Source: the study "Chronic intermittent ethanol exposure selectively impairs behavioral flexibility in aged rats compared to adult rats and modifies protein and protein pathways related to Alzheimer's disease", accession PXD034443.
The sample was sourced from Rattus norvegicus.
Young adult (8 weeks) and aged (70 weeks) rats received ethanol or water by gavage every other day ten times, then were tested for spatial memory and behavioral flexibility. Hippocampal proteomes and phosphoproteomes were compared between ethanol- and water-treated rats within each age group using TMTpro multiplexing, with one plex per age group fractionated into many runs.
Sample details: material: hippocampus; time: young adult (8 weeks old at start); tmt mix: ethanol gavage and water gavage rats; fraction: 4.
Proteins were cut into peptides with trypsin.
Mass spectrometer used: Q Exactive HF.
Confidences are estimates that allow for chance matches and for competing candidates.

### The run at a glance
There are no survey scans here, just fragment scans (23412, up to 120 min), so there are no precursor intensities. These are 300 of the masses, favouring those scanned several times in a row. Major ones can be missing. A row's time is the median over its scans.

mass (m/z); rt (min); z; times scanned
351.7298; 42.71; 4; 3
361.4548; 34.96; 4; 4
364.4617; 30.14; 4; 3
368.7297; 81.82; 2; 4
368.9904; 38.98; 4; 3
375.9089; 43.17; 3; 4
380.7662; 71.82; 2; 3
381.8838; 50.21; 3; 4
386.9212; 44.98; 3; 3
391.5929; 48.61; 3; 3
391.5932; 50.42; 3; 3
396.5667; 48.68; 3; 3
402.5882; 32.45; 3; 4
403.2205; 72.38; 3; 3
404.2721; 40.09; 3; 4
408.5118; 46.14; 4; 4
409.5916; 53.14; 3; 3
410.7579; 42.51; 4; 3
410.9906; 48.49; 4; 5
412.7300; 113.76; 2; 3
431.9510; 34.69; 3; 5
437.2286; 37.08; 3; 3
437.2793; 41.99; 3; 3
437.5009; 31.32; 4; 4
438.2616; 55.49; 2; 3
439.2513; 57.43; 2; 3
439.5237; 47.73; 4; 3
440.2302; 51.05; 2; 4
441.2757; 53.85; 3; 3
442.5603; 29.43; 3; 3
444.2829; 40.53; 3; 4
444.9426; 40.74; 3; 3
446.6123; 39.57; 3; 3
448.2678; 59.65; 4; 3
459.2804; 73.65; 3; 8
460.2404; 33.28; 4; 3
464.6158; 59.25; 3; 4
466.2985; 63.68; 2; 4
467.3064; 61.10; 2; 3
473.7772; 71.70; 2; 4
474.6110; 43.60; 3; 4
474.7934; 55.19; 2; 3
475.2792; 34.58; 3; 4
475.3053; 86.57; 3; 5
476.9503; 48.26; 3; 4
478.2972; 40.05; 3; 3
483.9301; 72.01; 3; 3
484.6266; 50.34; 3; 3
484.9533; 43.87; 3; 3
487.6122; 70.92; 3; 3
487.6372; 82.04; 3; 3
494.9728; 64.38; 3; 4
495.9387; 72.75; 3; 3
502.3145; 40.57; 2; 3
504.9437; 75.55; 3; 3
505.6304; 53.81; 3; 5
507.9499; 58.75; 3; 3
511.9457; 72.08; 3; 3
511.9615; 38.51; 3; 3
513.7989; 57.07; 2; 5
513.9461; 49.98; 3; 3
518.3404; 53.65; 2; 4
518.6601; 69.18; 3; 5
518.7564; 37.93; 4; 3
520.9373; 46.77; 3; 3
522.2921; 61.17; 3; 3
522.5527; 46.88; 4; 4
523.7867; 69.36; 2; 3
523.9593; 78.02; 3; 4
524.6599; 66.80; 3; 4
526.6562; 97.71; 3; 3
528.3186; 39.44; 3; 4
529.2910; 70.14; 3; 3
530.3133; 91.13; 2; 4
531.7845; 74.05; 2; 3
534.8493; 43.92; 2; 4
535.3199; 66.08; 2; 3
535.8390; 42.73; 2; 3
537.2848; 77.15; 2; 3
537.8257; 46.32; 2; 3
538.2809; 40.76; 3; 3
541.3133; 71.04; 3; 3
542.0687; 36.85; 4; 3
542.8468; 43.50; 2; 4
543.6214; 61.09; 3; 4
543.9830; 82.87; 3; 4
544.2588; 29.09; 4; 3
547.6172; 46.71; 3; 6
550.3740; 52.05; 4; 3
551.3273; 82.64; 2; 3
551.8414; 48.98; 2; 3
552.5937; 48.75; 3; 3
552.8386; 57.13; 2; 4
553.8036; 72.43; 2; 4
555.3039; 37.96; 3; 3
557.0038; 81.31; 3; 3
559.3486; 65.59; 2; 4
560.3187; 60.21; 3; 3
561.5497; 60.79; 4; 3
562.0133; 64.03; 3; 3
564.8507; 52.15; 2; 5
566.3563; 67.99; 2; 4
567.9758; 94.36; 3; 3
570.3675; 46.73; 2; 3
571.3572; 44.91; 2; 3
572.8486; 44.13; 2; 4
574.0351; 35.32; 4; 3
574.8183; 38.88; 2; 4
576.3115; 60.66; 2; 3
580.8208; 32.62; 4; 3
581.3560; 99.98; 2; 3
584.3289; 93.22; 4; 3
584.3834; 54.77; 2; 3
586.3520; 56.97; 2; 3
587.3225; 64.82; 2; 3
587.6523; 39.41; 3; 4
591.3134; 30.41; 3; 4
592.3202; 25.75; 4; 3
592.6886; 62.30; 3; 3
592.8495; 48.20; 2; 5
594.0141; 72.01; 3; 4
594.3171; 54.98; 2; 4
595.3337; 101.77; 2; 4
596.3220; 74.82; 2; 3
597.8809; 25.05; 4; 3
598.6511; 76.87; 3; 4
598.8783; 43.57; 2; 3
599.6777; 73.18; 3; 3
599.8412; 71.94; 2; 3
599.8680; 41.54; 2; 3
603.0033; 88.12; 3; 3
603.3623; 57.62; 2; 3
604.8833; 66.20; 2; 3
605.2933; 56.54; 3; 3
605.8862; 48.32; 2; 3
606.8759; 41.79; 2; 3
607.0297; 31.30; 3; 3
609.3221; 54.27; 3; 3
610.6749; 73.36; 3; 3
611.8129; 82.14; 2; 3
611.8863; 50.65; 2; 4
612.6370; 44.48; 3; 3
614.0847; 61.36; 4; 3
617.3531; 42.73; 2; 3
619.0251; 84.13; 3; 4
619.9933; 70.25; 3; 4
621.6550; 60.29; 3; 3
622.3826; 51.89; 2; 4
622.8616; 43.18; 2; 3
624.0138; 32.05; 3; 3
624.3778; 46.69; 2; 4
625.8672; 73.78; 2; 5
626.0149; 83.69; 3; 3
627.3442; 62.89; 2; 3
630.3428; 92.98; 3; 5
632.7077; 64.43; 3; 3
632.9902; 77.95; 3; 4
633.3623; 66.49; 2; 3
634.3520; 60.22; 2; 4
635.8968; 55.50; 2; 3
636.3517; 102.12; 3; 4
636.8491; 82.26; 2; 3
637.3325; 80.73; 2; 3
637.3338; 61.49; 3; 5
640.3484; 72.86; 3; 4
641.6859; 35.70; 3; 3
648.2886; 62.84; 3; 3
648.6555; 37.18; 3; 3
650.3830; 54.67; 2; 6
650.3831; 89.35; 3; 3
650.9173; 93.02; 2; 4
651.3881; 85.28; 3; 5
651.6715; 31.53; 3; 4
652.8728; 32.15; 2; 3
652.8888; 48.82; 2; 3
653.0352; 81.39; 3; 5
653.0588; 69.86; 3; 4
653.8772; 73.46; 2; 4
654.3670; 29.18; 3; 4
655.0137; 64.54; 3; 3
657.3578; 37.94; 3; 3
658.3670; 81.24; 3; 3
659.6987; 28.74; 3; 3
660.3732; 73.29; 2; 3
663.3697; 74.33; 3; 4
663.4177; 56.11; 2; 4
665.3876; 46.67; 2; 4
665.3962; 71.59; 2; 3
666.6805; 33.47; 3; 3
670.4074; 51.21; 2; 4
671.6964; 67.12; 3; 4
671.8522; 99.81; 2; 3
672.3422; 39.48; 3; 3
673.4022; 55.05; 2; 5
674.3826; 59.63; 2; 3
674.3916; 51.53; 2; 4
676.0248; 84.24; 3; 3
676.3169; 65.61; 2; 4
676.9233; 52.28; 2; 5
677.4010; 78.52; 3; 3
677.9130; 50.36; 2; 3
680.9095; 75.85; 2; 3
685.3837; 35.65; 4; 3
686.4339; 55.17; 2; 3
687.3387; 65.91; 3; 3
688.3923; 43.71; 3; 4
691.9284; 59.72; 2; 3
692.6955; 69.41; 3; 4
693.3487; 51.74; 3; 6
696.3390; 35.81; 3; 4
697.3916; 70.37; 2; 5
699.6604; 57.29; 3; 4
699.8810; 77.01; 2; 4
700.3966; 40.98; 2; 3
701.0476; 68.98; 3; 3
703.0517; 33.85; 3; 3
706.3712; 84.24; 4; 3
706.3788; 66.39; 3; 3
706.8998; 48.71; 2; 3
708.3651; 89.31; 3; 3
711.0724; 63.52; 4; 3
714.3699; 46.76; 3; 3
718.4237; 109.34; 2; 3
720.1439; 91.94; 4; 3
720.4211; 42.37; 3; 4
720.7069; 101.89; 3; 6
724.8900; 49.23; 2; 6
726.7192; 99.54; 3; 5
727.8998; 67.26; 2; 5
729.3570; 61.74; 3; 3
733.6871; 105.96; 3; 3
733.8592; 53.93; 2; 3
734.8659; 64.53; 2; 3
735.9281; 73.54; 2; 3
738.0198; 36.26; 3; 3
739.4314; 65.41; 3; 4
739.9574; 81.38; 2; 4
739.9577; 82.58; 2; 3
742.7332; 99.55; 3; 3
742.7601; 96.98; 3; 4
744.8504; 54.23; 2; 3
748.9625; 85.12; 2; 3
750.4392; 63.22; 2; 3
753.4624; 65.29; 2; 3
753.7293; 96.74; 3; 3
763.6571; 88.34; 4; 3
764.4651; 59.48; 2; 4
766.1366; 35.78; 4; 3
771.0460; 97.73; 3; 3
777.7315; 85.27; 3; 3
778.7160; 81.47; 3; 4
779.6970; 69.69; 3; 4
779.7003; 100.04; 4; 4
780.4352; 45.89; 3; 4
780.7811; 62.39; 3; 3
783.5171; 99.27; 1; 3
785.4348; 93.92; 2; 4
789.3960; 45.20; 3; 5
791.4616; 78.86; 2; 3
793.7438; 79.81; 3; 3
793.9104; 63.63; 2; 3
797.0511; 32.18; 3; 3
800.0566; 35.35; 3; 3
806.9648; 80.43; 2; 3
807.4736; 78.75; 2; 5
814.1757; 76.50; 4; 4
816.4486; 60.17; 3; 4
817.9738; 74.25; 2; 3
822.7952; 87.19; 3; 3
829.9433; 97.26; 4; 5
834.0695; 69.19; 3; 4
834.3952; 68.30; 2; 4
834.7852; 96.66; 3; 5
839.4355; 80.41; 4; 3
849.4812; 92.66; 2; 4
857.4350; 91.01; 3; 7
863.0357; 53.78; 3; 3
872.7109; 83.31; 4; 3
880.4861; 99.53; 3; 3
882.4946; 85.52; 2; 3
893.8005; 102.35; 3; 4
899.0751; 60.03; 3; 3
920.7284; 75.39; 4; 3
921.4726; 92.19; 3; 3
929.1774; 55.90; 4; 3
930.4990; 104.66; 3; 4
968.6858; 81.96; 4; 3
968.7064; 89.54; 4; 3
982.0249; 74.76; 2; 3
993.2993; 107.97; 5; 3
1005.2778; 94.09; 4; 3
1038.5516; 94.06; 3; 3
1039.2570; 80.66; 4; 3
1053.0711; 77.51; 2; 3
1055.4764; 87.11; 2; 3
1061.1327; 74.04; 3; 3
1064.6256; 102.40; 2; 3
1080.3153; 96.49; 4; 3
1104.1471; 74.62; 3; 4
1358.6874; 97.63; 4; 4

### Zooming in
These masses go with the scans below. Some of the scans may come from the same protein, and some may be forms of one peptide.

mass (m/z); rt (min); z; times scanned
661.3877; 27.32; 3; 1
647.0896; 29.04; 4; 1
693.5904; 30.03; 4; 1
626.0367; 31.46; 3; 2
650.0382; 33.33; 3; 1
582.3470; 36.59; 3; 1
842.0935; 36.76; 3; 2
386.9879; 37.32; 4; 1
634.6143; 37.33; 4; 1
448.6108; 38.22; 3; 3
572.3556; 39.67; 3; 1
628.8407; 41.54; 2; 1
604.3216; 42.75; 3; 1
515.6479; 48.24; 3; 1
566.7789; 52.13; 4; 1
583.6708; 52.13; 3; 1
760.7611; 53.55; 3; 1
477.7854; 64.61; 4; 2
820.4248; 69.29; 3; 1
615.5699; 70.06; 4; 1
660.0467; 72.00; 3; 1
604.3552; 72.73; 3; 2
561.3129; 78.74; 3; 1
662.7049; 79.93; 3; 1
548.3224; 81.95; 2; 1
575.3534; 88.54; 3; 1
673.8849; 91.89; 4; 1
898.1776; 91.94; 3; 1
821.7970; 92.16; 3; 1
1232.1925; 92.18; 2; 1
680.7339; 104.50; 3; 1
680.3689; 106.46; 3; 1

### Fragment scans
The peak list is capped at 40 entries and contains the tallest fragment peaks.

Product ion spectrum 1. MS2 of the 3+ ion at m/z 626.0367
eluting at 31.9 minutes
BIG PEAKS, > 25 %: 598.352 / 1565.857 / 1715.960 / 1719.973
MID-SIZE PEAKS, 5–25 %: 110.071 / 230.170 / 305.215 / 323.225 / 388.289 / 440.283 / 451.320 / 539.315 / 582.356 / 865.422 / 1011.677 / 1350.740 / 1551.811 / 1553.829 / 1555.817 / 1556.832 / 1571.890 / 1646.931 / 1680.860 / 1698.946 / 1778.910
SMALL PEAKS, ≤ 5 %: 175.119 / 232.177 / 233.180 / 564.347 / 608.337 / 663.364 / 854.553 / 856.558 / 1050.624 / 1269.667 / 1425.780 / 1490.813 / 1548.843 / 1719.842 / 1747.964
Marked peaks:
451.320: y1+ +K(tmtpro)
1011.677: y3+ +K(tmtpro)Q
663.364: b4+
865.422: b6+ +SN(deam)
1425.780: b8+ +K(tmtpro)Q
305.215: whole tag
Candidate: (tmtpro)-SAAESN(deam)K(tmtpro)QK(tmtpro)
Match confidence: 0.30
Alternatives: none found

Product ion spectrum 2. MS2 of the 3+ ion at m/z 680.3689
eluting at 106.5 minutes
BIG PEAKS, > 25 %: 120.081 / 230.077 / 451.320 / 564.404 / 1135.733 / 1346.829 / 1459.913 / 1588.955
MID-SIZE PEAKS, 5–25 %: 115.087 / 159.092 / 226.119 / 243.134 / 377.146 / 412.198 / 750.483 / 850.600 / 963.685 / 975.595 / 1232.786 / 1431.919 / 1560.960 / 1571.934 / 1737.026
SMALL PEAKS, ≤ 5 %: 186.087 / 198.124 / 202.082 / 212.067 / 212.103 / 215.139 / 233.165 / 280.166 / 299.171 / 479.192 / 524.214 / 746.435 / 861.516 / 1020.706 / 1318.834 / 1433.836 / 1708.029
Marked peaks:
451.320: y1+ +K(tmtpro)
564.404: y2+ +L
750.483: y3+ +W
975.595: y5+ +PQ
230.077: b2+ +DN
377.146: b3+ +F
524.214: b4+ +F
861.516: y4-NH3+
212.067: b2-H2O+
202.082: a2+
299.171: internal-LGQ
412.198: internal-PQW
120.081: imm F
159.092: imm W
Candidate: DNFFIELGQPQWLK(tmtpro)
Match confidence: 0.99
Alternatives: none found

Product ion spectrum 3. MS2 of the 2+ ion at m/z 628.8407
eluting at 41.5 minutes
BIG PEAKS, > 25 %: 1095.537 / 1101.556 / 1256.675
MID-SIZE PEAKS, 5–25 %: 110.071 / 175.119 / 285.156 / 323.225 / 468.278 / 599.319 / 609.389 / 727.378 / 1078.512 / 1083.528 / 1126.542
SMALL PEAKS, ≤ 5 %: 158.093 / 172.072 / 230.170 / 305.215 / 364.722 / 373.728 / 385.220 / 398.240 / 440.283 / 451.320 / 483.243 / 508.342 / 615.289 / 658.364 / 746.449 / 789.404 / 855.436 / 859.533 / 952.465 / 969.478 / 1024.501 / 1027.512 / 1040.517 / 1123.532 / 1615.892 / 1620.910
Marked peaks:
175.119: y1+ +R
658.364: y5+
789.404: y6+ +M
468.278: b1+ +(tmtpro)-Y
599.319: b2+ +M
727.378: b3+ +Q
855.436: b4+ +Q
969.478: b5+ +N
158.093: y1-NH3+
385.220: y3-NH3+
440.283: a1+
1256.675: prec+
305.215: whole tag
Candidate: (tmtpro)-YMQQNIR
Match confidence: 0.90
Alternatives: none found

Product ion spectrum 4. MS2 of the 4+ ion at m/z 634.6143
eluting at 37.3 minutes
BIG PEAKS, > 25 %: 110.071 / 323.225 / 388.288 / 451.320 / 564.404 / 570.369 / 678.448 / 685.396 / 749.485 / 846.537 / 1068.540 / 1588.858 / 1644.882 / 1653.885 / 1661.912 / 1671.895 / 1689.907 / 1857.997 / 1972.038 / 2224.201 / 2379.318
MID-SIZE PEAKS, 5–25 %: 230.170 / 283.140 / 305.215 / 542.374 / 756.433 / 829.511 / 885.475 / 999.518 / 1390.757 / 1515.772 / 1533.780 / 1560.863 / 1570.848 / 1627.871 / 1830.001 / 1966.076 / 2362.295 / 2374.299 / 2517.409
Marked peaks:
451.320: y1+ +K(tmtpro)
564.404: y2+ +L
678.448: y3+ +N
749.485: y4+ +A
846.537: y5+ +P
1390.757: b7+
1588.858: b9+ +PT
1689.907: b10+ +T
1857.997: b12+ +PA
1972.038: b13+ +N
829.511: y5-NH3+
1570.848: b9-H2O+
1671.895: b10-H2O+
885.475: b11-NH3++
1560.863: a9+
1661.912: a10+
1830.001: a12+
283.140: internal-PAN
110.071: imm H
305.215: whole tag
Candidate: (tmtpro)-HK(tmtpro)DAENSPTTPANLK(tmtpro)
Match confidence: 0.99
Alternatives: none found

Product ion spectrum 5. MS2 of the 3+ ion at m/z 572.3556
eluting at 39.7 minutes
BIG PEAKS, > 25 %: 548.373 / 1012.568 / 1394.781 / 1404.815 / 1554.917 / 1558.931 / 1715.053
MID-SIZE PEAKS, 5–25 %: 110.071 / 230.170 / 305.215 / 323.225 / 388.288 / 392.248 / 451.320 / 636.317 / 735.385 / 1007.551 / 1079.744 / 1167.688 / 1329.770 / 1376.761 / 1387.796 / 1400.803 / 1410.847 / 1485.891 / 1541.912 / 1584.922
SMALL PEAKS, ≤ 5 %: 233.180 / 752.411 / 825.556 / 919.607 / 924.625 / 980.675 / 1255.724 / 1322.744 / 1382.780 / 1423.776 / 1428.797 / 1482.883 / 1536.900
Marked peaks:
451.320: y1+ +K(tmtpro)
548.373: y2+ +P
980.675: y3+ +K(tmtpro)
1079.744: y4+ +V
392.248: b1+ +(tmtpro)-S
636.317: b3+ +ED
735.385: b4+ +V
1167.688: b5+ +K(tmtpro)
1715.053: prec+
305.215: whole tag
Candidate: (tmtpro)-SEDVK(tmtpro)PK(tmtpro)
Match confidence: 0.99
Alternatives: none found

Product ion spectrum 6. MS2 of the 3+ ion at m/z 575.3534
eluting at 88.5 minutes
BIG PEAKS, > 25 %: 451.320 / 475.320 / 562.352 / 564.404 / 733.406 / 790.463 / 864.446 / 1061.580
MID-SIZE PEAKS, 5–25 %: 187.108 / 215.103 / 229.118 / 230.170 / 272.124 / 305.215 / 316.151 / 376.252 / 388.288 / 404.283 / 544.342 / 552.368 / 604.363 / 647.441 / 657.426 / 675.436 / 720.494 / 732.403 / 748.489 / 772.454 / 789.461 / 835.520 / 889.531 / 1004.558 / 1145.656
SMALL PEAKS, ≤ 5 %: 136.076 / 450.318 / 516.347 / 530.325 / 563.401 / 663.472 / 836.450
Marked peaks:
451.320: y1+ +K(tmtpro)
564.404: y2+ +I
663.472: y3+ +V
720.494: y4+ +G
835.520: y5+ +D
404.283: b1+ +(tmtpro)-V
475.320: b2+ +A
562.352: b3+ +S
675.436: b4+ +L
790.463: b5+ +D
889.531: b6+ +V
1004.558: b7+ +D
1061.580: b8+ +G
544.342: b3-H2O+
657.426: b4-H2O+
772.454: b5-H2O+
647.441: a4+
187.108: internal-DV-CO
215.103: internal-DV
229.118: internal-LD
272.124: internal-VDG
316.151: internal-SLD
305.215: whole tag
Candidate: (tmtpro)-VASLDVDGVIK(tmtpro)
Match confidence: 0.99
Alternatives: none found

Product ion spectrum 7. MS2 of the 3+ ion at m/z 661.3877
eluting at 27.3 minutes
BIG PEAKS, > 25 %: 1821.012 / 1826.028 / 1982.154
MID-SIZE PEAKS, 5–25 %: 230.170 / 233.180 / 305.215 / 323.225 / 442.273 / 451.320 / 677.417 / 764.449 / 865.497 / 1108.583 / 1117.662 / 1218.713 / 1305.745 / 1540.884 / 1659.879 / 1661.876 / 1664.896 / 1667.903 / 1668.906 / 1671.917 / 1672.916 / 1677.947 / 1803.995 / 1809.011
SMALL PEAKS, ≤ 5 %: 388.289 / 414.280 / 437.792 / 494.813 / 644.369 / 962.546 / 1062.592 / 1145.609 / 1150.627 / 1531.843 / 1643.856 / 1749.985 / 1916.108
Marked peaks:
451.320: y1+ +K(tmtpro)
677.417: y3+ +PE
764.449: y4+ +S
865.497: y5+ +T
1108.583: y7+ +NE
1540.884: y8+ +K(tmtpro)
442.273: b1+ +(tmtpro)-H
437.792: b2++ +K(tmtpro)
494.813: b3++ +N
1117.662: b4+ +E
1218.713: b5+ +T
1305.745: b6+ +S
1531.843: b8+ +PE
644.369: b6-H2O++
414.280: a1+
1982.154: prec+
305.215: whole tag
Candidate: (tmtpro)-HK(tmtpro)NETSPEK(tmtpro)
Match confidence: 0.99
Alternatives: none found

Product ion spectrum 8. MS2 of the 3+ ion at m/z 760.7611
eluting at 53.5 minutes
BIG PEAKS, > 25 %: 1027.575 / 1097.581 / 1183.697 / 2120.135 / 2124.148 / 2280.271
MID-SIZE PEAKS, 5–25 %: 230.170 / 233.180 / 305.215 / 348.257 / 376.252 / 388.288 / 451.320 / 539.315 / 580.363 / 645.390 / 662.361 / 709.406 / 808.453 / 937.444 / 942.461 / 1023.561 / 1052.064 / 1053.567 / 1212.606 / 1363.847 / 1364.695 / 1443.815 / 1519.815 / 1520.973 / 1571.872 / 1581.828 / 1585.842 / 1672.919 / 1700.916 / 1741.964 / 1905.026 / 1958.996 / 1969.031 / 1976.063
Marked peaks:
451.320: y1+ +K(tmtpro)
580.363: y2+ +E
709.406: y3+ +E
1097.581: y6+ +PYQ
1212.606: y7+ +D
1741.964: y9+ +PK(tmtpro)
1905.026: y10+ +Y
376.252: b1+ +(tmtpro)-A
539.315: b2+ +Y
1183.697: b5+ +PK(tmtpro)D
1443.815: b7+ +PY
1571.872: b8+ +Q
1700.916: b9+ +E
348.257: a1+
1672.919: a9+
2280.271: prec+
645.390: internal-PK(tmtpro)D
808.453: internal-YPK(tmtpro)D
305.215: whole tag
Candidate: (tmtpro)-AYPK(tmtpro)DPYQEEK(tmtpro)
Match confidence: 0.99
Alternatives: none found

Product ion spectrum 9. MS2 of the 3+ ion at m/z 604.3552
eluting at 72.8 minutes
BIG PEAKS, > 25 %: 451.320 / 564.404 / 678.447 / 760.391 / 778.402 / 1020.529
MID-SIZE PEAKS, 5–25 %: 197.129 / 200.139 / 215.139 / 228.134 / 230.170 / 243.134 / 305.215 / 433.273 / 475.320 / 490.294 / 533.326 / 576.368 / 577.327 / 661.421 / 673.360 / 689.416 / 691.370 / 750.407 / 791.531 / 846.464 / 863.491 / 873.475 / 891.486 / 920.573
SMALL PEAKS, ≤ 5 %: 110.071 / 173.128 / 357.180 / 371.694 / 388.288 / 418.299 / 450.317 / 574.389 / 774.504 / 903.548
Marked peaks:
451.320: y1+ +K(tmtpro)
564.404: y2+ +I
678.447: y3+ +N
791.531: y4+ +I
920.573: y5+ +E
433.273: b1+ +(tmtpro)-Q
490.294: b2+ +G
577.327: b3+ +S
691.370: b4+ +N
778.402: b5+ +S
891.486: b6+ +I
1020.529: b7+ +E
661.421: y3-NH3+
774.504: y4-NH3+
903.548: y5-NH3+
673.360: b4-H2O+
760.391: b5-H2O+
873.475: b6-H2O+
750.407: a5+
863.491: a6+
200.139: internal-IN-CO
215.139: internal-IE-CO
228.134: internal-IN
243.134: internal-IE
305.215: whole tag
Candidate: (tmtpro)-QGSNSIEINIK(tmtpro)
Match confidence: 0.99
Alternatives: none found

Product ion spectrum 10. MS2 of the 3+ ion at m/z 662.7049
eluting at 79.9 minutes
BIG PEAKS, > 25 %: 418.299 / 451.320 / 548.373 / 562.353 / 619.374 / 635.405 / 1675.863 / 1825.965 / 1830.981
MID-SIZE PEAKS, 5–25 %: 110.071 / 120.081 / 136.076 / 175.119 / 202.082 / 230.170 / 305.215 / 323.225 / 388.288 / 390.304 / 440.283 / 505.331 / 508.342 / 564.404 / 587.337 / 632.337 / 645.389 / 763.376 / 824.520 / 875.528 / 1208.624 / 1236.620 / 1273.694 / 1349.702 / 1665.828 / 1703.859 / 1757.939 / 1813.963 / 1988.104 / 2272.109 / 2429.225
Marked peaks:
451.320: y1+ +K(tmtpro)
508.342: y2+ +G
418.299: b1+ +(tmtpro)-L
390.304: a1+
305.215: whole tag
Candidate: (tmtpro)-LAEMDRDLMVGK(tmtpro)
Match confidence: 0.90
Alternatives: none found

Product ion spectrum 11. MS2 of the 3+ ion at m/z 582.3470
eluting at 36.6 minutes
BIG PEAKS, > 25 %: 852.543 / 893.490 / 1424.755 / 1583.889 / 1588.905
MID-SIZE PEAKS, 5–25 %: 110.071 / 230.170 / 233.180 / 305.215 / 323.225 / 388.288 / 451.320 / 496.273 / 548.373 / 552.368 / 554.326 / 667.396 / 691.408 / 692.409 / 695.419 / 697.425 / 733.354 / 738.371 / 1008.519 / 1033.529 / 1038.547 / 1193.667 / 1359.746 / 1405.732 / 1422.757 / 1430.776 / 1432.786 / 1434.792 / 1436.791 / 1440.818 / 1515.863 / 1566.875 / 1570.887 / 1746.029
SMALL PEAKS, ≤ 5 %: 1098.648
Marked peaks:
451.320: y1+ +K(tmtpro)
552.368: y2+ +T
667.396: y3+ +D
893.490: y5+ +PE
1008.519: y6+ +D
852.543: b2+ +(tmtpro)-K(tmtpro)D
1193.667: b5+ +PED
305.215: whole tag
Candidate: (tmtpro)-K(tmtpro)DPEDTK(tmtpro)
Match confidence: 0.99
Alternatives: none found

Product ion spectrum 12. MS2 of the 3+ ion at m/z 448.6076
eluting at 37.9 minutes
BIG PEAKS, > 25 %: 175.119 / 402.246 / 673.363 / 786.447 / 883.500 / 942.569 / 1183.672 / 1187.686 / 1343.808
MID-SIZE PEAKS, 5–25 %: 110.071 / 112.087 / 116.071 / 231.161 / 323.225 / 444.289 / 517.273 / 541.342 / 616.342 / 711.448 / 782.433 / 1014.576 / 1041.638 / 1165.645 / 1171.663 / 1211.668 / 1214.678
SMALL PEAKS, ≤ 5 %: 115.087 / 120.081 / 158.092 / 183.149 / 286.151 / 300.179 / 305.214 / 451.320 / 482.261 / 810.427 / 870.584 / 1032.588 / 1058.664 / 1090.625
Marked peaks:
175.119: y1+ +R
402.246: y3+ +VQ
517.273: y4+ +D
616.342: y5+ +V
673.363: y6+ +G
786.447: y7+ +L
883.500: y8+ +P
231.161: b1++ +(tmtpro)-R
942.569: b6+
1041.638: b7+ +V
158.092: y1-NH3+
286.151: y2-NH3+
541.342: b2-NH3+
711.448: b4-NH3+
1343.808: prec+
482.261: internal-PLGVD
112.087: imm R-NH3
305.214: whole tag
Candidate: (tmtpro)-RPLGVDVQR
Match confidence: 0.99
Alternatives: none found

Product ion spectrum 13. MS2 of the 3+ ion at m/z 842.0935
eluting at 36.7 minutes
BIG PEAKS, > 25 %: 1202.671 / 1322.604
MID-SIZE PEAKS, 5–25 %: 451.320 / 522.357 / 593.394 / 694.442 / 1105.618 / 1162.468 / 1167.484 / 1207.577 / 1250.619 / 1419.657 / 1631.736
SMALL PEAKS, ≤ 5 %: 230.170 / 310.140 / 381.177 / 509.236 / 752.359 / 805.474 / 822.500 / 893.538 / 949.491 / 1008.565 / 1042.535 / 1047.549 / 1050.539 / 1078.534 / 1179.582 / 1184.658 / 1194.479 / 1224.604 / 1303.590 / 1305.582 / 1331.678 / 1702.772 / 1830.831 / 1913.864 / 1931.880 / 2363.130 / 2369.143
Marked peaks:
451.320: y1+ +K(tmtpro)
522.357: y2+ +A
593.394: y3+ +A
694.442: y4+ +T
822.500: y5+ +Q
893.538: y6+ +A
1008.565: y7+ +D
1105.618: y8+ +P
1202.671: y9+ +P
949.491: b5+
1078.534: b6+ +E
1207.577: b7+ +E
1322.604: b8+ +D
1419.657: b9+ +P
1631.736: b11+ +PD
1702.772: b12+ +A
1830.831: b13+ +Q
1931.880: b14+ +T
805.474: y5-NH3+
1184.658: y9-H2O+
1305.582: b8-NH3+
1913.864: b14-H2O+
1050.539: a6+
1179.582: a7+
310.140: internal-DPP
381.177: internal-PPDA
509.236: internal-PPDAQ
Candidate: (tmtpro)-RTEEEEEDPPDAQTAAK(tmtpro)
Match confidence: 0.99
Alternatives: none found

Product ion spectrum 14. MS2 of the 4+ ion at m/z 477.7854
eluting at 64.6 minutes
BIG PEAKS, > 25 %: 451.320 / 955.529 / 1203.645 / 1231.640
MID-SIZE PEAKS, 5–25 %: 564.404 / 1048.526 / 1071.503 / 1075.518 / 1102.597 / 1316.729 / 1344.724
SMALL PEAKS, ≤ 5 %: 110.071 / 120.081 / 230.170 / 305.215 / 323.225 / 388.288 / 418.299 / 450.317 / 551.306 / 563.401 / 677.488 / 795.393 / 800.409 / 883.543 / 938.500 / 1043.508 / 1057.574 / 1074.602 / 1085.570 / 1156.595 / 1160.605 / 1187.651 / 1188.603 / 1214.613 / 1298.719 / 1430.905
Marked peaks:
451.320: y1+ +K(tmtpro)
564.404: y2+ +I
677.488: y3+ +I
418.299: b1+ +(tmtpro)-L
955.529: b5+
1102.597: b6+ +F
1231.640: b7+ +E
1344.724: b8+ +I
938.500: b5-NH3+
1085.570: b6-NH3+
1214.613: b7-NH3+
1074.602: a6+
1203.645: a7+
1316.729: a8+
110.071: imm H
120.081: imm F
305.215: whole tag
Candidate: (tmtpro)-LHREDFEIIK(tmtpro)
Match confidence: 0.55
Alternatives: (tmtpro)-LHREDFEILK(tmtpro) 0.45

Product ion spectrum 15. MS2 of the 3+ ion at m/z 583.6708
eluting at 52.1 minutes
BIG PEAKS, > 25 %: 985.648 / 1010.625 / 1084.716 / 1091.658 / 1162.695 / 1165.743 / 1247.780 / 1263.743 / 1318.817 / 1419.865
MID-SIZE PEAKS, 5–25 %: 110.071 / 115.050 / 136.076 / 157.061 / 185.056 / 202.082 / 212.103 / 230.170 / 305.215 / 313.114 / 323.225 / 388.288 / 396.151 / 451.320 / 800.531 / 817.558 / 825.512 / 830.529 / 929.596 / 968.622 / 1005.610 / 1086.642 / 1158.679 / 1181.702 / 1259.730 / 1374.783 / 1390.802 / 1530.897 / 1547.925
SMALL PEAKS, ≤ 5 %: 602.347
Marked peaks:
451.320: y1+ +K(tmtpro)
817.558: y4+ +PLR
985.648: y6+ +PA
1084.716: y7+ +V
1247.780: y8+ +Y
1318.817: y9+ +A
1419.865: y10+ +T
1547.925: y11+ +Q
202.082: b2+ +SN
800.531: y4-NH3+
968.622: y6-NH3+
1530.897: y11-NH3+
185.056: b2-NH3+
313.114: b3-NH3+
136.076: imm Y
305.215: whole tag
Candidate: SNQTAYVPAPLRK(tmtpro)
Match confidence: 0.99
Alternatives: none found

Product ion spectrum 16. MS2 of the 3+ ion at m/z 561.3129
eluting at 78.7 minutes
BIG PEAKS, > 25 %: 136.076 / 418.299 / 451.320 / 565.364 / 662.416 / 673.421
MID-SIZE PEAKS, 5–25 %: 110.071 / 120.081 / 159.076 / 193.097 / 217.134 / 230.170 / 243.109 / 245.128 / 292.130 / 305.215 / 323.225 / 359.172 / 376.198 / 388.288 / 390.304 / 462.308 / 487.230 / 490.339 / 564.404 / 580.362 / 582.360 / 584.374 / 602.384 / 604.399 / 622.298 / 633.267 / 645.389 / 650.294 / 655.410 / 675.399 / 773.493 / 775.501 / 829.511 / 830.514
Marked peaks:
451.320: y1+ +K(tmtpro)
565.364: y2+ +N
662.416: y3+ +P
775.501: y4+ +L
159.076: b2+ +SA
645.389: y3-NH3+
217.134: internal-PF-CO
243.109: internal-NQ
245.128: internal-PF
292.130: internal-QY
359.172: internal-PFN
487.230: internal-PFNQ
650.294: internal-PFNQY
120.081: imm F
136.076: imm Y
305.215: whole tag
Candidate: SAVPFNQYLPNK(tmtpro)
Match confidence: 0.85
Alternatives: none found

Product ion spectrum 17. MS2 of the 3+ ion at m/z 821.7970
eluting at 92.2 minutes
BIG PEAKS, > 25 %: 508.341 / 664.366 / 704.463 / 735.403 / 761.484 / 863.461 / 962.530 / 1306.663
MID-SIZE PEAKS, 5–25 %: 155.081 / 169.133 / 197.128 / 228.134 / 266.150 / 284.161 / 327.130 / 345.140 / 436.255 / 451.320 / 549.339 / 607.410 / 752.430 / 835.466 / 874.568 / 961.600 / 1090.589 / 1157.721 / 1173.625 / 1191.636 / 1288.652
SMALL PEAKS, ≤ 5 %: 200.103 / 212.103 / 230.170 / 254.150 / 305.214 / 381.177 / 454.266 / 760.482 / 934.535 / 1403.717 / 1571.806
Marked peaks:
451.320: y1+ +K(tmtpro)
508.341: y2+ +G
607.410: y3+ +V
704.463: y4+ +P
761.484: y5+ +G
874.568: y6+ +I
961.600: y7+ +S
1157.721: y9+ +PV
436.255: b1+ +(tmtpro)-M
549.339: b2+ +L
664.366: b3+ +D
735.403: b4+ +A
863.461: b5+ +Q
962.530: b6+ +V
1090.589: b7+ +Q
1191.636: b8+ +T
1306.663: b9+ +D
1403.717: b10+ +P
1173.625: b8-H2O+
1288.652: b9-H2O+
1571.806: b12-H2O+
835.466: a5+
934.535: a6+
155.081: internal-GP
169.133: internal-PV-CO
197.128: internal-PV
200.103: internal-AQ
228.134: internal-QV
254.150: internal-GPV
266.150: internal-PVS-H2O
284.161: internal-PVS
327.130: internal-QTD-H2O
345.140: internal-QTD
454.266: internal-PVSIG
305.214: whole tag
Candidate: (tmtpro)-MLDAQVQTDPVSIGPVGK(tmtpro)
Match confidence: 0.99
Alternatives: none found

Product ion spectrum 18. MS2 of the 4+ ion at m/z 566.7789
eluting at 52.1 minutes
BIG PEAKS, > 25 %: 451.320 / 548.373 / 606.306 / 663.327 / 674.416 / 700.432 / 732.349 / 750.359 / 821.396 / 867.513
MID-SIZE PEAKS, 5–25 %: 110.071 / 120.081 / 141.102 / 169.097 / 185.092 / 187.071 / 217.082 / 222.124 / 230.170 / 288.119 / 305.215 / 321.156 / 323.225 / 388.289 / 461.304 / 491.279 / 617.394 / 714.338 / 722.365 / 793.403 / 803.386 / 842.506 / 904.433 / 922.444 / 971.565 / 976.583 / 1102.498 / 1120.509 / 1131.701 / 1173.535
Marked peaks:
451.320: y1+ +K(tmtpro)
548.373: y2+ +P
491.279: b2+ +(tmtpro)-EG
606.306: b3+ +D
663.327: b4+ +G
750.359: b5+ +S
821.396: b6+ +A
922.444: b7+ +T
617.394: y3-H3PO4+
732.349: b5-H2O+
803.386: b6-H2O+
904.433: b7-H2O+
1120.509: b9-H2O+
722.365: a5+
793.403: a6+
141.102: internal-AP-CO
169.097: internal-AP
187.071: internal-DA
217.082: internal-TD
288.119: internal-TDA
305.215: whole tag
Candidate: (tmtpro)-EGDGSATTDAAPATS(ph)PK(tmtpro)
Match confidence: 0.95
Alternatives: none found

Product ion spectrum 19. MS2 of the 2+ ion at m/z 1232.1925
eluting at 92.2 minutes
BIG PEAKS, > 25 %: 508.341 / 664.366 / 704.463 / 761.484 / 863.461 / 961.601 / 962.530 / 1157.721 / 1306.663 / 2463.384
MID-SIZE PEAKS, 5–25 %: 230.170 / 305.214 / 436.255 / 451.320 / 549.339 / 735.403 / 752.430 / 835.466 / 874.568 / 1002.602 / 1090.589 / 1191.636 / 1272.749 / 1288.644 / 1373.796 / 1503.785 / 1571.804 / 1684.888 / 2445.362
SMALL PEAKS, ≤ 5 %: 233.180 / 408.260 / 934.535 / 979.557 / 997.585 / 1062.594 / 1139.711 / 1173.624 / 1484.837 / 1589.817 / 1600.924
The same neutral mass as scan 17, at another charge and at about the same time. The peaks in common include that scan's b9+, y1+, y2+, y4+, y5+, y6+, y7+ and y9+.
Marked peaks:
451.320: y1+ +K(tmtpro)
508.341: y2+ +G
704.463: y4+ +PV
761.484: y5+ +G
874.568: y6+ +I
961.601: y7+ +S
1157.721: y9+ +PV
1272.749: y10+ +D
1373.796: y11+ +T
1600.924: y13+ +VQ
436.255: b1+ +(tmtpro)-M
549.339: b2+ +L
664.366: b3+ +D
735.403: b4+ +A
863.461: b5+ +Q
962.530: b6+ +V
1090.589: b7+ +Q
1191.636: b8+ +T
1306.663: b9+ +D
1589.817: b12+ +PVS
1139.711: y9-H2O+
1484.837: y12-NH3+
1173.624: b8-H2O+
1288.644: b9-H2O+
1571.804: b12-H2O+
1684.888: b13-H2O+
408.260: a1+
835.466: a5+
934.535: a6+
1062.594: a7+
2463.384: prec+
305.214: whole tag
Candidate: (tmtpro)-MLDAQVQTDPVSIGPVGK(tmtpro)
Match confidence: 0.99
Alternatives: none found

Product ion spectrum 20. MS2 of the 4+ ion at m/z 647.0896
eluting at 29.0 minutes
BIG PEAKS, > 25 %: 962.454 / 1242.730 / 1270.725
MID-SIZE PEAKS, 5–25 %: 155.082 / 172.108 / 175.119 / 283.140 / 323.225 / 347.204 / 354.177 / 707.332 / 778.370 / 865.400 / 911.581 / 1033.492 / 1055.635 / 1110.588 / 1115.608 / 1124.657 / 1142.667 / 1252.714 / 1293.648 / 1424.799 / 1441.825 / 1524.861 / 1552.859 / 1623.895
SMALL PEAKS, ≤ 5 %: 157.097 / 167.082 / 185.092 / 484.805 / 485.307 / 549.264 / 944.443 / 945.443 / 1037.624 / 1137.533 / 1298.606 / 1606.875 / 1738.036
Marked peaks:
175.119: y1+ +R
347.204: y3+ +TA
549.264: y5+ +SD
707.332: y7+ +GT
778.370: y8+ +A
865.400: y9+ +S
962.454: y10+ +P
1033.492: y11+ +A
911.581: b3+ +(tmtpro)-SSK(tmtpro)
484.805: b4++ +G
1055.635: b5+ +S
1142.667: b6+ +S
1270.725: b7+ +Q
1424.799: b9+ +PG
1552.859: b10+ +Q
1623.895: b11+ +A
944.443: y10-H2O+
1298.606: y14-NH3+
1037.624: b5-H2O+
1124.657: b6-H2O+
1252.714: b7-H2O+
1606.875: b11-NH3+
1242.730: a7+
1524.861: a10+
155.082: internal-PG
157.097: internal-PS-CO
167.082: internal-PS-H2O
185.092: internal-PS
283.140: internal-QPG
354.177: internal-PGQA
485.307: b4++ M+1
Candidate: (tmtpro)-SSK(tmtpro)GSSQPGQAPSAGTSDTAR
Match confidence: 0.99
Alternatives: none found

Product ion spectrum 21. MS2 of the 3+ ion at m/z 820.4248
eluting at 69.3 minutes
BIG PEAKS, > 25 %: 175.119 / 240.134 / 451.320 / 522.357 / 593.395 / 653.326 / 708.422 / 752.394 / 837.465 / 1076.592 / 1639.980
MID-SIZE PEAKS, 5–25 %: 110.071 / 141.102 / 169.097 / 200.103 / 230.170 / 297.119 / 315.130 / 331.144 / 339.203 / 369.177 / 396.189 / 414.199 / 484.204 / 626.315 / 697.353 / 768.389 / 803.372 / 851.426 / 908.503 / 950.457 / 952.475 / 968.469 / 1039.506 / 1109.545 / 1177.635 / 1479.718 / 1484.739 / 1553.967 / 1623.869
Marked peaks:
451.320: y1+ +K(tmtpro)
522.357: y2+ +A
593.395: y3+ +A
708.422: y4+ +D
837.465: y5+ +E
908.503: y6+ +A
1076.592: y8+ +PA
1177.635: y9+ +T
200.103: b2+ +QA
315.130: b3+ +D
414.199: b4+ +V
653.326: b7+ +PAA
752.394: b8+ +V
968.469: b10+ +TD
1039.506: b11+ +A
297.119: b3-H2O+
396.189: b4-H2O+
950.457: b10-H2O+
141.102: internal-PA-CO
169.097: internal-PA
240.134: internal-PAA
339.203: internal-VPAA
369.177: internal-PAAE
484.204: internal-PAAED
Candidate: QADVPAAVTDAAATTPAAEDAAK(tmtpro)
Match confidence: 0.99
Alternatives: none found

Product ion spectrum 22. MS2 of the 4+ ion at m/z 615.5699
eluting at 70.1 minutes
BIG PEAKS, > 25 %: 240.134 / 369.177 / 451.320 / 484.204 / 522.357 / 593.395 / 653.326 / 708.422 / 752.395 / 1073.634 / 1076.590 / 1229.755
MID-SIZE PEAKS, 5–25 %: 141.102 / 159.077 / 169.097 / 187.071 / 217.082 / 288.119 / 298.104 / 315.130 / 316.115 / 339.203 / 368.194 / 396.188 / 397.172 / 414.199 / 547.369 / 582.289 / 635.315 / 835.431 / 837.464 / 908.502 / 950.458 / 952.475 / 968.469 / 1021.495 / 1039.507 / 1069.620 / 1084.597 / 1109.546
Same neutral mass as scan 21, at another charge. Shared peaks include scan 21's b11+, y1+, y2+, y3+, y4+, y5+, y6+ and y8+.
Marked peaks:
451.320: y1+ +K(tmtpro)
522.357: y2+ +A
593.395: y3+ +A
708.422: y4+ +D
837.464: y5+ +E
908.502: y6+ +A
1076.590: y8+ +PA
315.130: b3+ +QAD
414.199: b4+ +V
582.289: b6+ +PA
653.326: b7+ +A
752.395: b8+ +V
968.469: b10+ +TD
1039.507: b11+ +A
298.104: b3-NH3+
396.188: b4-H2O+
397.172: b4-NH3+
635.315: b7-H2O+
835.431: b9-H2O+
950.458: b10-H2O+
1021.495: b11-H2O+
141.102: internal-PA-CO
159.077: internal-AD-CO
169.097: internal-PA
187.071: internal-AD
217.082: internal-TD
240.134: internal-PAA
288.119: internal-TDA
316.115: internal-AED
339.203: internal-VPAA
369.177: internal-PAAE
484.204: internal-PAAED
Candidate: QADVPAAVTDAAATTPAAEDAAK(tmtpro)
Match confidence: 0.99
Alternatives: none found

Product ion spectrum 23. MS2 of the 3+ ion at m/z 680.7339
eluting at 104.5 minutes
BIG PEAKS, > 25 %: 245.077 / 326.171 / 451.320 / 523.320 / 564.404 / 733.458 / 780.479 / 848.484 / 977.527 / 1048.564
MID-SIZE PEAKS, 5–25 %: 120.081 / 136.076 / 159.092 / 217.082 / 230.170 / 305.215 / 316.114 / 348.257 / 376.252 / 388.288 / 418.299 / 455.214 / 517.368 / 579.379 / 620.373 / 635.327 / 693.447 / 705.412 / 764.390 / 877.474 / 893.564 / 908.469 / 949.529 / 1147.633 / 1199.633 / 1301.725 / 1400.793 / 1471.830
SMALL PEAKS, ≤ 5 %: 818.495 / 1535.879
Marked peaks:
451.320: y1+ +K(tmtpro)
564.404: y2+ +L
693.447: y3+ +E
780.479: y4+ +S
893.564: y5+ +L
376.252: b1+ +(tmtpro)-A
523.320: b2+ +F
620.373: b3+ +P
733.458: b4+ +L
848.484: b5+ +D
977.527: b6+ +E
1048.564: b7+ +A
1147.633: b8+ +V
348.257: a1+
949.529: a6+
217.082: internal-SE
245.077: internal-DE
316.114: internal-DEA
326.171: internal-PLD
455.214: internal-PLDE
120.081: imm F
305.215: whole tag
Candidate: (tmtpro)-AFPLDEAVLSELK(tmtpro)
Match confidence: 0.99
Alternatives: none found

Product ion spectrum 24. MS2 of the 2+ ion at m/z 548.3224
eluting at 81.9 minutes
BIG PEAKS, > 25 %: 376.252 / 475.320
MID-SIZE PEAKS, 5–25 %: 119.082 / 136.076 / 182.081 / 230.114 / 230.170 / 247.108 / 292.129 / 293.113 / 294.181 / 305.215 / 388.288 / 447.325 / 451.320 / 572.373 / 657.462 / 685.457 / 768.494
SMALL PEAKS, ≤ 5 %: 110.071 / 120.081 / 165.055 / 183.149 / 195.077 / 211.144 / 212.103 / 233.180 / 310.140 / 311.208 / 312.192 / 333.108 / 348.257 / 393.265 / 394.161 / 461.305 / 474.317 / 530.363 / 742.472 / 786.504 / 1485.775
Marked peaks:
182.081: y1+ +Y
310.140: y2+ +Q
376.252: b1+ +(tmtpro)-A
475.320: b2+ +V
572.373: b3+ +P
685.457: b4+ +L
786.504: b5+ +T
292.129: y2-H2O+
293.113: y2-NH3+
394.161: y3-NH3+
768.494: b5-H2O+
348.257: a1+
447.325: a2+
657.462: a4+
183.149: internal-PL-CO
211.144: internal-PL
212.103: internal-TQ-H2O
230.114: internal-TQ
294.181: internal-PLT-H2O
312.192: internal-PLT
136.076: imm Y
305.215: whole tag
Candidate: (tmtpro)-AVPLTQY
Match confidence: 0.99
Alternatives: none found

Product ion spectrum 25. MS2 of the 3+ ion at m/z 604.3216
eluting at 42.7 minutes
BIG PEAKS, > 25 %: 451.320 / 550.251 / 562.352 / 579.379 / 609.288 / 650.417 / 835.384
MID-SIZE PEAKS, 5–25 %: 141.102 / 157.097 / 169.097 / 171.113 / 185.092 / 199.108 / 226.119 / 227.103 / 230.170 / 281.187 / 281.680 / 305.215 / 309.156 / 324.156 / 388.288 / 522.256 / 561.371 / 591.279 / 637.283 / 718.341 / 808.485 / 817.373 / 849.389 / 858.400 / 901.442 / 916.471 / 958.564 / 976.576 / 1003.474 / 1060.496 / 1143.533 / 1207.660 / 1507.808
Marked peaks:
451.320: y1+ +K(tmtpro)
579.379: y2+ +Q
650.417: y3+ +A
808.485: y5+ +GT
976.576: y7+ +PA
199.108: b2+ +TP
609.288: b6+
835.384: b8+ +PE
1003.474: b10+ +PA
1060.496: b11+ +G
561.371: y2-H2O+
562.352: y2-NH3+
281.680: y2-NH3++
958.564: y7-H2O+
1507.808: y12-H2O+
591.279: b6-H2O+
817.373: b8-H2O+
1143.533: b12-H2O+
171.113: a2+
141.102: internal-PA-CO
157.097: internal-PS-CO
169.097: internal-PA
185.092: internal-PS
226.119: internal-PAG
227.103: internal-PE
324.156: internal-PPE
550.251: internal-PPEPE
305.215: whole tag
Candidate: TPSPPEPEPAGTAQK(tmtpro)
Match confidence: 0.98
Alternatives: none found

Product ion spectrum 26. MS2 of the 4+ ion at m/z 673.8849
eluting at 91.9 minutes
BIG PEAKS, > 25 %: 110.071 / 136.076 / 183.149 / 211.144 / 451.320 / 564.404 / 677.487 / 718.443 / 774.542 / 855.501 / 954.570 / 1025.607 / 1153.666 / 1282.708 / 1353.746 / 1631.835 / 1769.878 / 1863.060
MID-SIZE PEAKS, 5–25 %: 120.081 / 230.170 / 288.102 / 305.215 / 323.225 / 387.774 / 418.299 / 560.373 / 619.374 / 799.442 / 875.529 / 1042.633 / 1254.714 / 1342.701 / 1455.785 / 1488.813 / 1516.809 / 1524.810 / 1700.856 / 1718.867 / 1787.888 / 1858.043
Marked peaks:
451.320: y1+ +K(tmtpro)
564.404: y2+ +I
677.487: y3+ +L
774.542: y4+ +P
387.774: y4++
619.374: b3+ +(tmtpro)-SQV
718.443: b4+ +V
855.501: b5+ +H
954.570: b6+ +V
1025.607: b7+ +A
1153.666: b8+ +Q
1282.708: b9+ +E
1353.746: b10+ +A
1516.809: b11+ +Y
1631.835: b12+ +D
1718.867: b13+ +S
1700.856: b13-H2O+
1787.888: b14-H2O+
1254.714: a9+
1488.813: a11+
183.149: internal-LP-CO
211.144: internal-LP
110.071: imm H
136.076: imm Y
305.215: whole tag
Candidate: (tmtpro)-SQVVHVAQEAYDSSLPLIK(tmtpro)
Match confidence: 0.99
Alternatives: none found

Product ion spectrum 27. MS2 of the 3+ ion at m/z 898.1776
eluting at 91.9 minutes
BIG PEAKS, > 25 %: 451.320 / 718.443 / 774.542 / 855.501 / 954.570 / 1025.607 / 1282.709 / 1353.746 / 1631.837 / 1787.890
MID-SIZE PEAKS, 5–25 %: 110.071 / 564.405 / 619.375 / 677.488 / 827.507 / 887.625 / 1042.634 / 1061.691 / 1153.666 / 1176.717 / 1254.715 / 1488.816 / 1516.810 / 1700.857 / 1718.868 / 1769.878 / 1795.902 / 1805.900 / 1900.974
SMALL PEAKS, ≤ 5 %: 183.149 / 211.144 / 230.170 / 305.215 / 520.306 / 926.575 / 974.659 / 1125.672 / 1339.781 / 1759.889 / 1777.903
Same neutral mass as scan 26, in a different charge state and at about the same time. Recurring here: that scan's b10+, b11+, b12+, b13+, y1+, y2+, y3+ and y4+.
Marked peaks:
451.320: y1+ +K(tmtpro)
564.405: y2+ +I
677.488: y3+ +L
774.542: y4+ +P
887.625: y5+ +L
974.659: y6+ +S
1061.691: y7+ +S
1176.717: y8+ +D
1339.781: y9+ +Y
520.306: b2+ +(tmtpro)-SQ
619.375: b3+ +V
718.443: b4+ +V
855.501: b5+ +H
954.570: b6+ +V
1025.607: b7+ +A
1153.666: b8+ +Q
1282.709: b9+ +E
1353.746: b10+ +A
1516.810: b11+ +Y
1631.837: b12+ +D
1718.868: b13+ +S
1805.900: b14+ +S
1700.857: b13-H2O+
1787.890: b14-H2O+
1900.974: b15-H2O+
827.507: a5+
926.575: a6+
1125.672: a8+
1254.715: a9+
1488.816: a11+
1777.903: a14+
183.149: internal-LP-CO
211.144: internal-LP
110.071: imm H
305.215: whole tag
Candidate: (tmtpro)-SQVVHVAQEAYDSSLPLIK(tmtpro)
Match confidence: 0.99
Alternatives: none found

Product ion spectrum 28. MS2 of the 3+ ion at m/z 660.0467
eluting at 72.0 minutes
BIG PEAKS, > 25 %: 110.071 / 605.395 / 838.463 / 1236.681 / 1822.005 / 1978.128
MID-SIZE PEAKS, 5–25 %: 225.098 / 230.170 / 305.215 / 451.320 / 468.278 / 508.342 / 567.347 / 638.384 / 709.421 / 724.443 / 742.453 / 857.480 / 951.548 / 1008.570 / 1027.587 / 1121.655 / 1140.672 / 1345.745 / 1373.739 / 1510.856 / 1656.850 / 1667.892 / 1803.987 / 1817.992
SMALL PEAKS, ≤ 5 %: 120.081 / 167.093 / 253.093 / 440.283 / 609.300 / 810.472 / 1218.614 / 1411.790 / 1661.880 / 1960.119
Marked peaks:
451.320: y1+ +K(tmtpro)
508.342: y2+ +G
605.395: y3+ +P
742.453: y4+ +H
857.480: y5+ +D
1027.587: y7+ +GL
1140.672: y8+ +L
1411.790: y11+ +AAE
1510.856: y12+ +V
468.278: b1+ +(tmtpro)-Y
567.347: b2+ +V
638.384: b3+ +A
709.421: b4+ +A
838.463: b5+ +E
951.548: b6+ +L
1008.570: b7+ +G
1121.655: b8+ +L
1236.681: b9+ +D
1373.739: b10+ +H
724.443: y4-H2O+
440.283: a1+
810.472: a5+
1345.745: a10+
1978.128: prec+
225.098: internal-DH-CO
253.093: internal-DH
110.071: imm H
305.215: whole tag
Candidate: (tmtpro)-YVAAELGLDHPGK(tmtpro)
Match confidence: 0.99
Alternatives: none found

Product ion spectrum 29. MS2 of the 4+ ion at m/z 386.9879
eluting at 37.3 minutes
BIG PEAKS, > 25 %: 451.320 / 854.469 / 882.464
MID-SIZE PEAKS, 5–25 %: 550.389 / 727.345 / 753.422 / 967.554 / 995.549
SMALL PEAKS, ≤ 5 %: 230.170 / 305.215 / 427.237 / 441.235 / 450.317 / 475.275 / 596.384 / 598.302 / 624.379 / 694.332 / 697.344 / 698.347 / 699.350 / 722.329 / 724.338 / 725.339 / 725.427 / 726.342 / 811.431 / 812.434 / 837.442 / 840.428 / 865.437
Marked peaks:
451.320: y1+ +K(tmtpro)
550.389: y2+ +V
624.379: b2+ +(tmtpro)-RY
753.422: b3+ +E
882.464: b4+ +E
995.549: b5+ +I
865.437: b4-NH3+
596.384: a2+
725.427: a3+
854.469: a4+
967.554: a5+
305.215: whole tag
Candidate: (tmtpro)-RYEEIVK(tmtpro)
Match confidence: 0.95
Alternatives: none found

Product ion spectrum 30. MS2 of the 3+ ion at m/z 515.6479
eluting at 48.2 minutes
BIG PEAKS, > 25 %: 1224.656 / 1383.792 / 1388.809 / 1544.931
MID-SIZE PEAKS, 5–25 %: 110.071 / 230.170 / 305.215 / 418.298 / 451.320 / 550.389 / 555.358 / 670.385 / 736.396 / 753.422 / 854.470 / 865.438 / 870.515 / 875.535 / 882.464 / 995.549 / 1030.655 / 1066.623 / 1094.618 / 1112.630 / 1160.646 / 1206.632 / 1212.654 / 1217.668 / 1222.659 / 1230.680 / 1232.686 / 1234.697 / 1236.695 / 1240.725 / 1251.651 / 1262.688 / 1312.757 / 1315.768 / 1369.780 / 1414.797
Same neutral mass as scan 29, in a different charge state, but 11 min later. The peaks in common include scan 29's b3+, b4+, b5+, y1+ and y2+.
Marked peaks:
451.320: y1+ +K(tmtpro)
550.389: y2+ +V
753.422: b3+ +(tmtpro)-RYE
882.464: b4+ +E
995.549: b5+ +I
1094.618: b6+ +V
736.396: b3-NH3+
865.438: b4-NH3+
854.470: a4+
1066.623: a6+
1544.931: prec+
305.215: whole tag
Candidate: (tmtpro)-RYEEIVK(tmtpro)
Match confidence: 0.98
Alternatives: none found

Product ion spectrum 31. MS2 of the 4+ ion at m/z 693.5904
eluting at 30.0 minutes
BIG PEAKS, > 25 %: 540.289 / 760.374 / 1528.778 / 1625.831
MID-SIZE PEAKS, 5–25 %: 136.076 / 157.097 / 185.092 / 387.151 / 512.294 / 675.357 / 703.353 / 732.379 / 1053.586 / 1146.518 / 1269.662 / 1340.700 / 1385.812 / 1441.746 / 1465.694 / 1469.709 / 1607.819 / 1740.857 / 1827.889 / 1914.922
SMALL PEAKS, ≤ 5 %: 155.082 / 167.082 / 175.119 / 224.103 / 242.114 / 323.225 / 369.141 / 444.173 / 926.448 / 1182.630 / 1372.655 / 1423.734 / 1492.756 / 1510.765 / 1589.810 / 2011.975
Marked peaks:
175.119: y1+ +R
1053.586: y6+
1182.630: y7+ +E
1269.662: y8+ +S
1340.700: y9+ +A
1441.746: y10+ +T
1528.778: y11+ +S
1625.831: y12+ +P
1740.857: y13+ +D
1827.889: y14+ +S
1914.922: y15+ +S
2011.975: y16+ +P
540.289: b6+
703.353: b7+ +Y
760.374: b8+ +G
1146.518: b12+
1423.734: y10-H2O+
1510.765: y11-H2O+
1607.819: y12-H2O+
926.448: b10-H2O+
512.294: a6+
675.357: a7+
732.379: a8+
155.082: internal-GP
157.097: internal-PS-CO
167.082: internal-PS-H2O
185.092: internal-PS
224.103: internal-GPS-H2O
242.114: internal-GPS
387.151: internal-PSSD
136.076: imm Y
Candidate: RTGGPAYGPSSDPSTASETESEK(tmtpro)R
Match confidence: 0.99
Alternatives: none found

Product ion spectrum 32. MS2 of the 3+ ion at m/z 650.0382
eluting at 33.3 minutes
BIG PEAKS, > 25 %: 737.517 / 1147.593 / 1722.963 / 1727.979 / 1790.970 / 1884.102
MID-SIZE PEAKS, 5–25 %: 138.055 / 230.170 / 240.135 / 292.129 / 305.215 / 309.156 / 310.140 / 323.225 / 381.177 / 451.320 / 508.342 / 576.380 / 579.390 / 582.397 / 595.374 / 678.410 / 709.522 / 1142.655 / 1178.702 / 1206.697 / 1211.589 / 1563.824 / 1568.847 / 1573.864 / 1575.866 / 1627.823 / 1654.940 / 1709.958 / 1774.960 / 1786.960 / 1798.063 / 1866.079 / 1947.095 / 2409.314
Marked peaks:
451.320: y1+ +K(tmtpro)
508.342: y2+ +G
595.374: y3+ +S
1211.589: y8+
737.517: b1+ +(tmtpro)-K(tmtpro)
1206.697: b5+
678.410: y4-CH4SO+
1147.593: y8-CH4SO+
709.522: a1+
1178.702: a5+
305.215: whole tag
Candidate: (tmtpro)-K(tmtpro)PENEM(ox)SGK(tmtpro)
Match confidence: 0.90
Alternatives: none found

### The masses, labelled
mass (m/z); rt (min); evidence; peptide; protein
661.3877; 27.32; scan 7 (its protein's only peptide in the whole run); (tmtpro)-HK(tmtpro)NETSPEK(tmtpro); Lyrm7 (rests on one peptide)
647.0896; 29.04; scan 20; (tmtpro)-SSK(tmtpro)GSSQPGQAPSAGTSDTAR; Bcas1 (or a close relative)
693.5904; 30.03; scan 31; RTGGPAYGPSSDPSTASETESEK(tmtpro)R; Fxr2
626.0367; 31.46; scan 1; (tmtpro)-SAAESN(deam)K(tmtpro)QK(tmtpro) (only a guess); Bcas1 (or a close relative), if the peptide is right
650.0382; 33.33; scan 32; (tmtpro)-K(tmtpro)PENEM(ox)SGK(tmtpro); Limch1
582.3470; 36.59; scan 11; (tmtpro)-K(tmtpro)DPEDTK(tmtpro); a variant or close relative of Bcas1
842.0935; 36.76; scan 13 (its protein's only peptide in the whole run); (tmtpro)-RTEEEEEDPPDAQTAAK(tmtpro); Rgs10 (rests on one peptide)
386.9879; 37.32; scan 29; (tmtpro)-RYEEIVK(tmtpro); Eef1a1
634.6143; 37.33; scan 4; (tmtpro)-HK(tmtpro)DAENSPTTPANLK(tmtpro); Bcas1 (or a close relative)
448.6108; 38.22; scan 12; (tmtpro)-RPLGVDVQR; Cdc42bpb
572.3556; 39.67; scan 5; (tmtpro)-SEDVK(tmtpro)PK(tmtpro); Limch1
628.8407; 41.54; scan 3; (tmtpro)-YMQQNIR; Cdh2
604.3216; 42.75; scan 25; TPSPPEPEPAGTAQK(tmtpro); Bcas1 (or a close relative)
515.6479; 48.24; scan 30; (tmtpro)-RYEEIVK(tmtpro); Eef1a1
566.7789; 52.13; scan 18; (tmtpro)-EGDGSATTDAAPATS(ph)PK(tmtpro); Gap43
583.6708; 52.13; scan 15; SNQTAYVPAPLRK(tmtpro); Limch1
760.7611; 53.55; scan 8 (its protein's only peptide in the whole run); (tmtpro)-AYPK(tmtpro)DPYQEEK(tmtpro); Acp2 (rests on one peptide)
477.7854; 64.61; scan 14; (tmtpro)-LHREDFEIIK(tmtpro) (I or L uncertain); Cdc42bpb (or a close relative)
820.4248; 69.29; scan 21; QADVPAAVTDAAATTPAAEDAAK(tmtpro); Gap43
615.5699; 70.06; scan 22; QADVPAAVTDAAATTPAAEDAAK(tmtpro); Gap43
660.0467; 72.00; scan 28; (tmtpro)-YVAAELGLDHPGK(tmtpro); Upp1
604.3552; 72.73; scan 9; (tmtpro)-QGSNSIEINIK(tmtpro); Limch1
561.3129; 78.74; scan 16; SAVPFNQYLPNK(tmtpro); Limch1
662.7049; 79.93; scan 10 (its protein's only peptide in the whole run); (tmtpro)-LAEMDRDLMVGK(tmtpro); Lzic (rests on one peptide)
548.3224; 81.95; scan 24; (tmtpro)-AVPLTQY; Map6d1
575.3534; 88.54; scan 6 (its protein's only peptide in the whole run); (tmtpro)-VASLDVDGVIK(tmtpro); Wdr91 (rests on one peptide)
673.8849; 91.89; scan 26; (tmtpro)-SQVVHVAQEAYDSSLPLIK(tmtpro); Cdc42bpb
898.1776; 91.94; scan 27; (tmtpro)-SQVVHVAQEAYDSSLPLIK(tmtpro); Cdc42bpb
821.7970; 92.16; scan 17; (tmtpro)-MLDAQVQTDPVSIGPVGK(tmtpro); Bcas1 (or a close relative)
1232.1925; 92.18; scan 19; (tmtpro)-MLDAQVQTDPVSIGPVGK(tmtpro); Bcas1 (or a close relative)
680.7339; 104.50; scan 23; (tmtpro)-AFPLDEAVLSELK(tmtpro); Atp5po
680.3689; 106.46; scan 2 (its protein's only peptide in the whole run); DNFFIELGQPQWLK(tmtpro); Slc8a2 (rests on one peptide)

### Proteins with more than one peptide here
- Scans 4, 11, 17, 19, 20 and 25: 5 peptides of Isoform 3 of Breast carcinoma-amplified sequence 1 homolog (Bcas1, Q3ZB98-3) or of its close relatives. Scan 1 may belong here too.
- Scans 5, 9, 15, 16 and 32: 5 peptides of LIM and calponin homology domains 1 (Limch1, A0A8I5XVC5). These scans cover residues 262-286, 1059-1069, 1148-1156 and 1428-1434 of its 1561 residues.
- Scans 12, 14, 26 and 27: 3 peptides of Serine/threonine-protein kinase MRCK beta (Cdc42bpb, Q7TT49). These scans cover residues 71-80, 1085-1093 and 1224-1242 of its 1713 residues. 1 of the peptides could also come from a close relative.
- Scans 18, 21 and 22: 2 peptides of Neuromodulin (Gap43, P07936). These scans cover residues 82-98 and 158-180 of its 226 residues.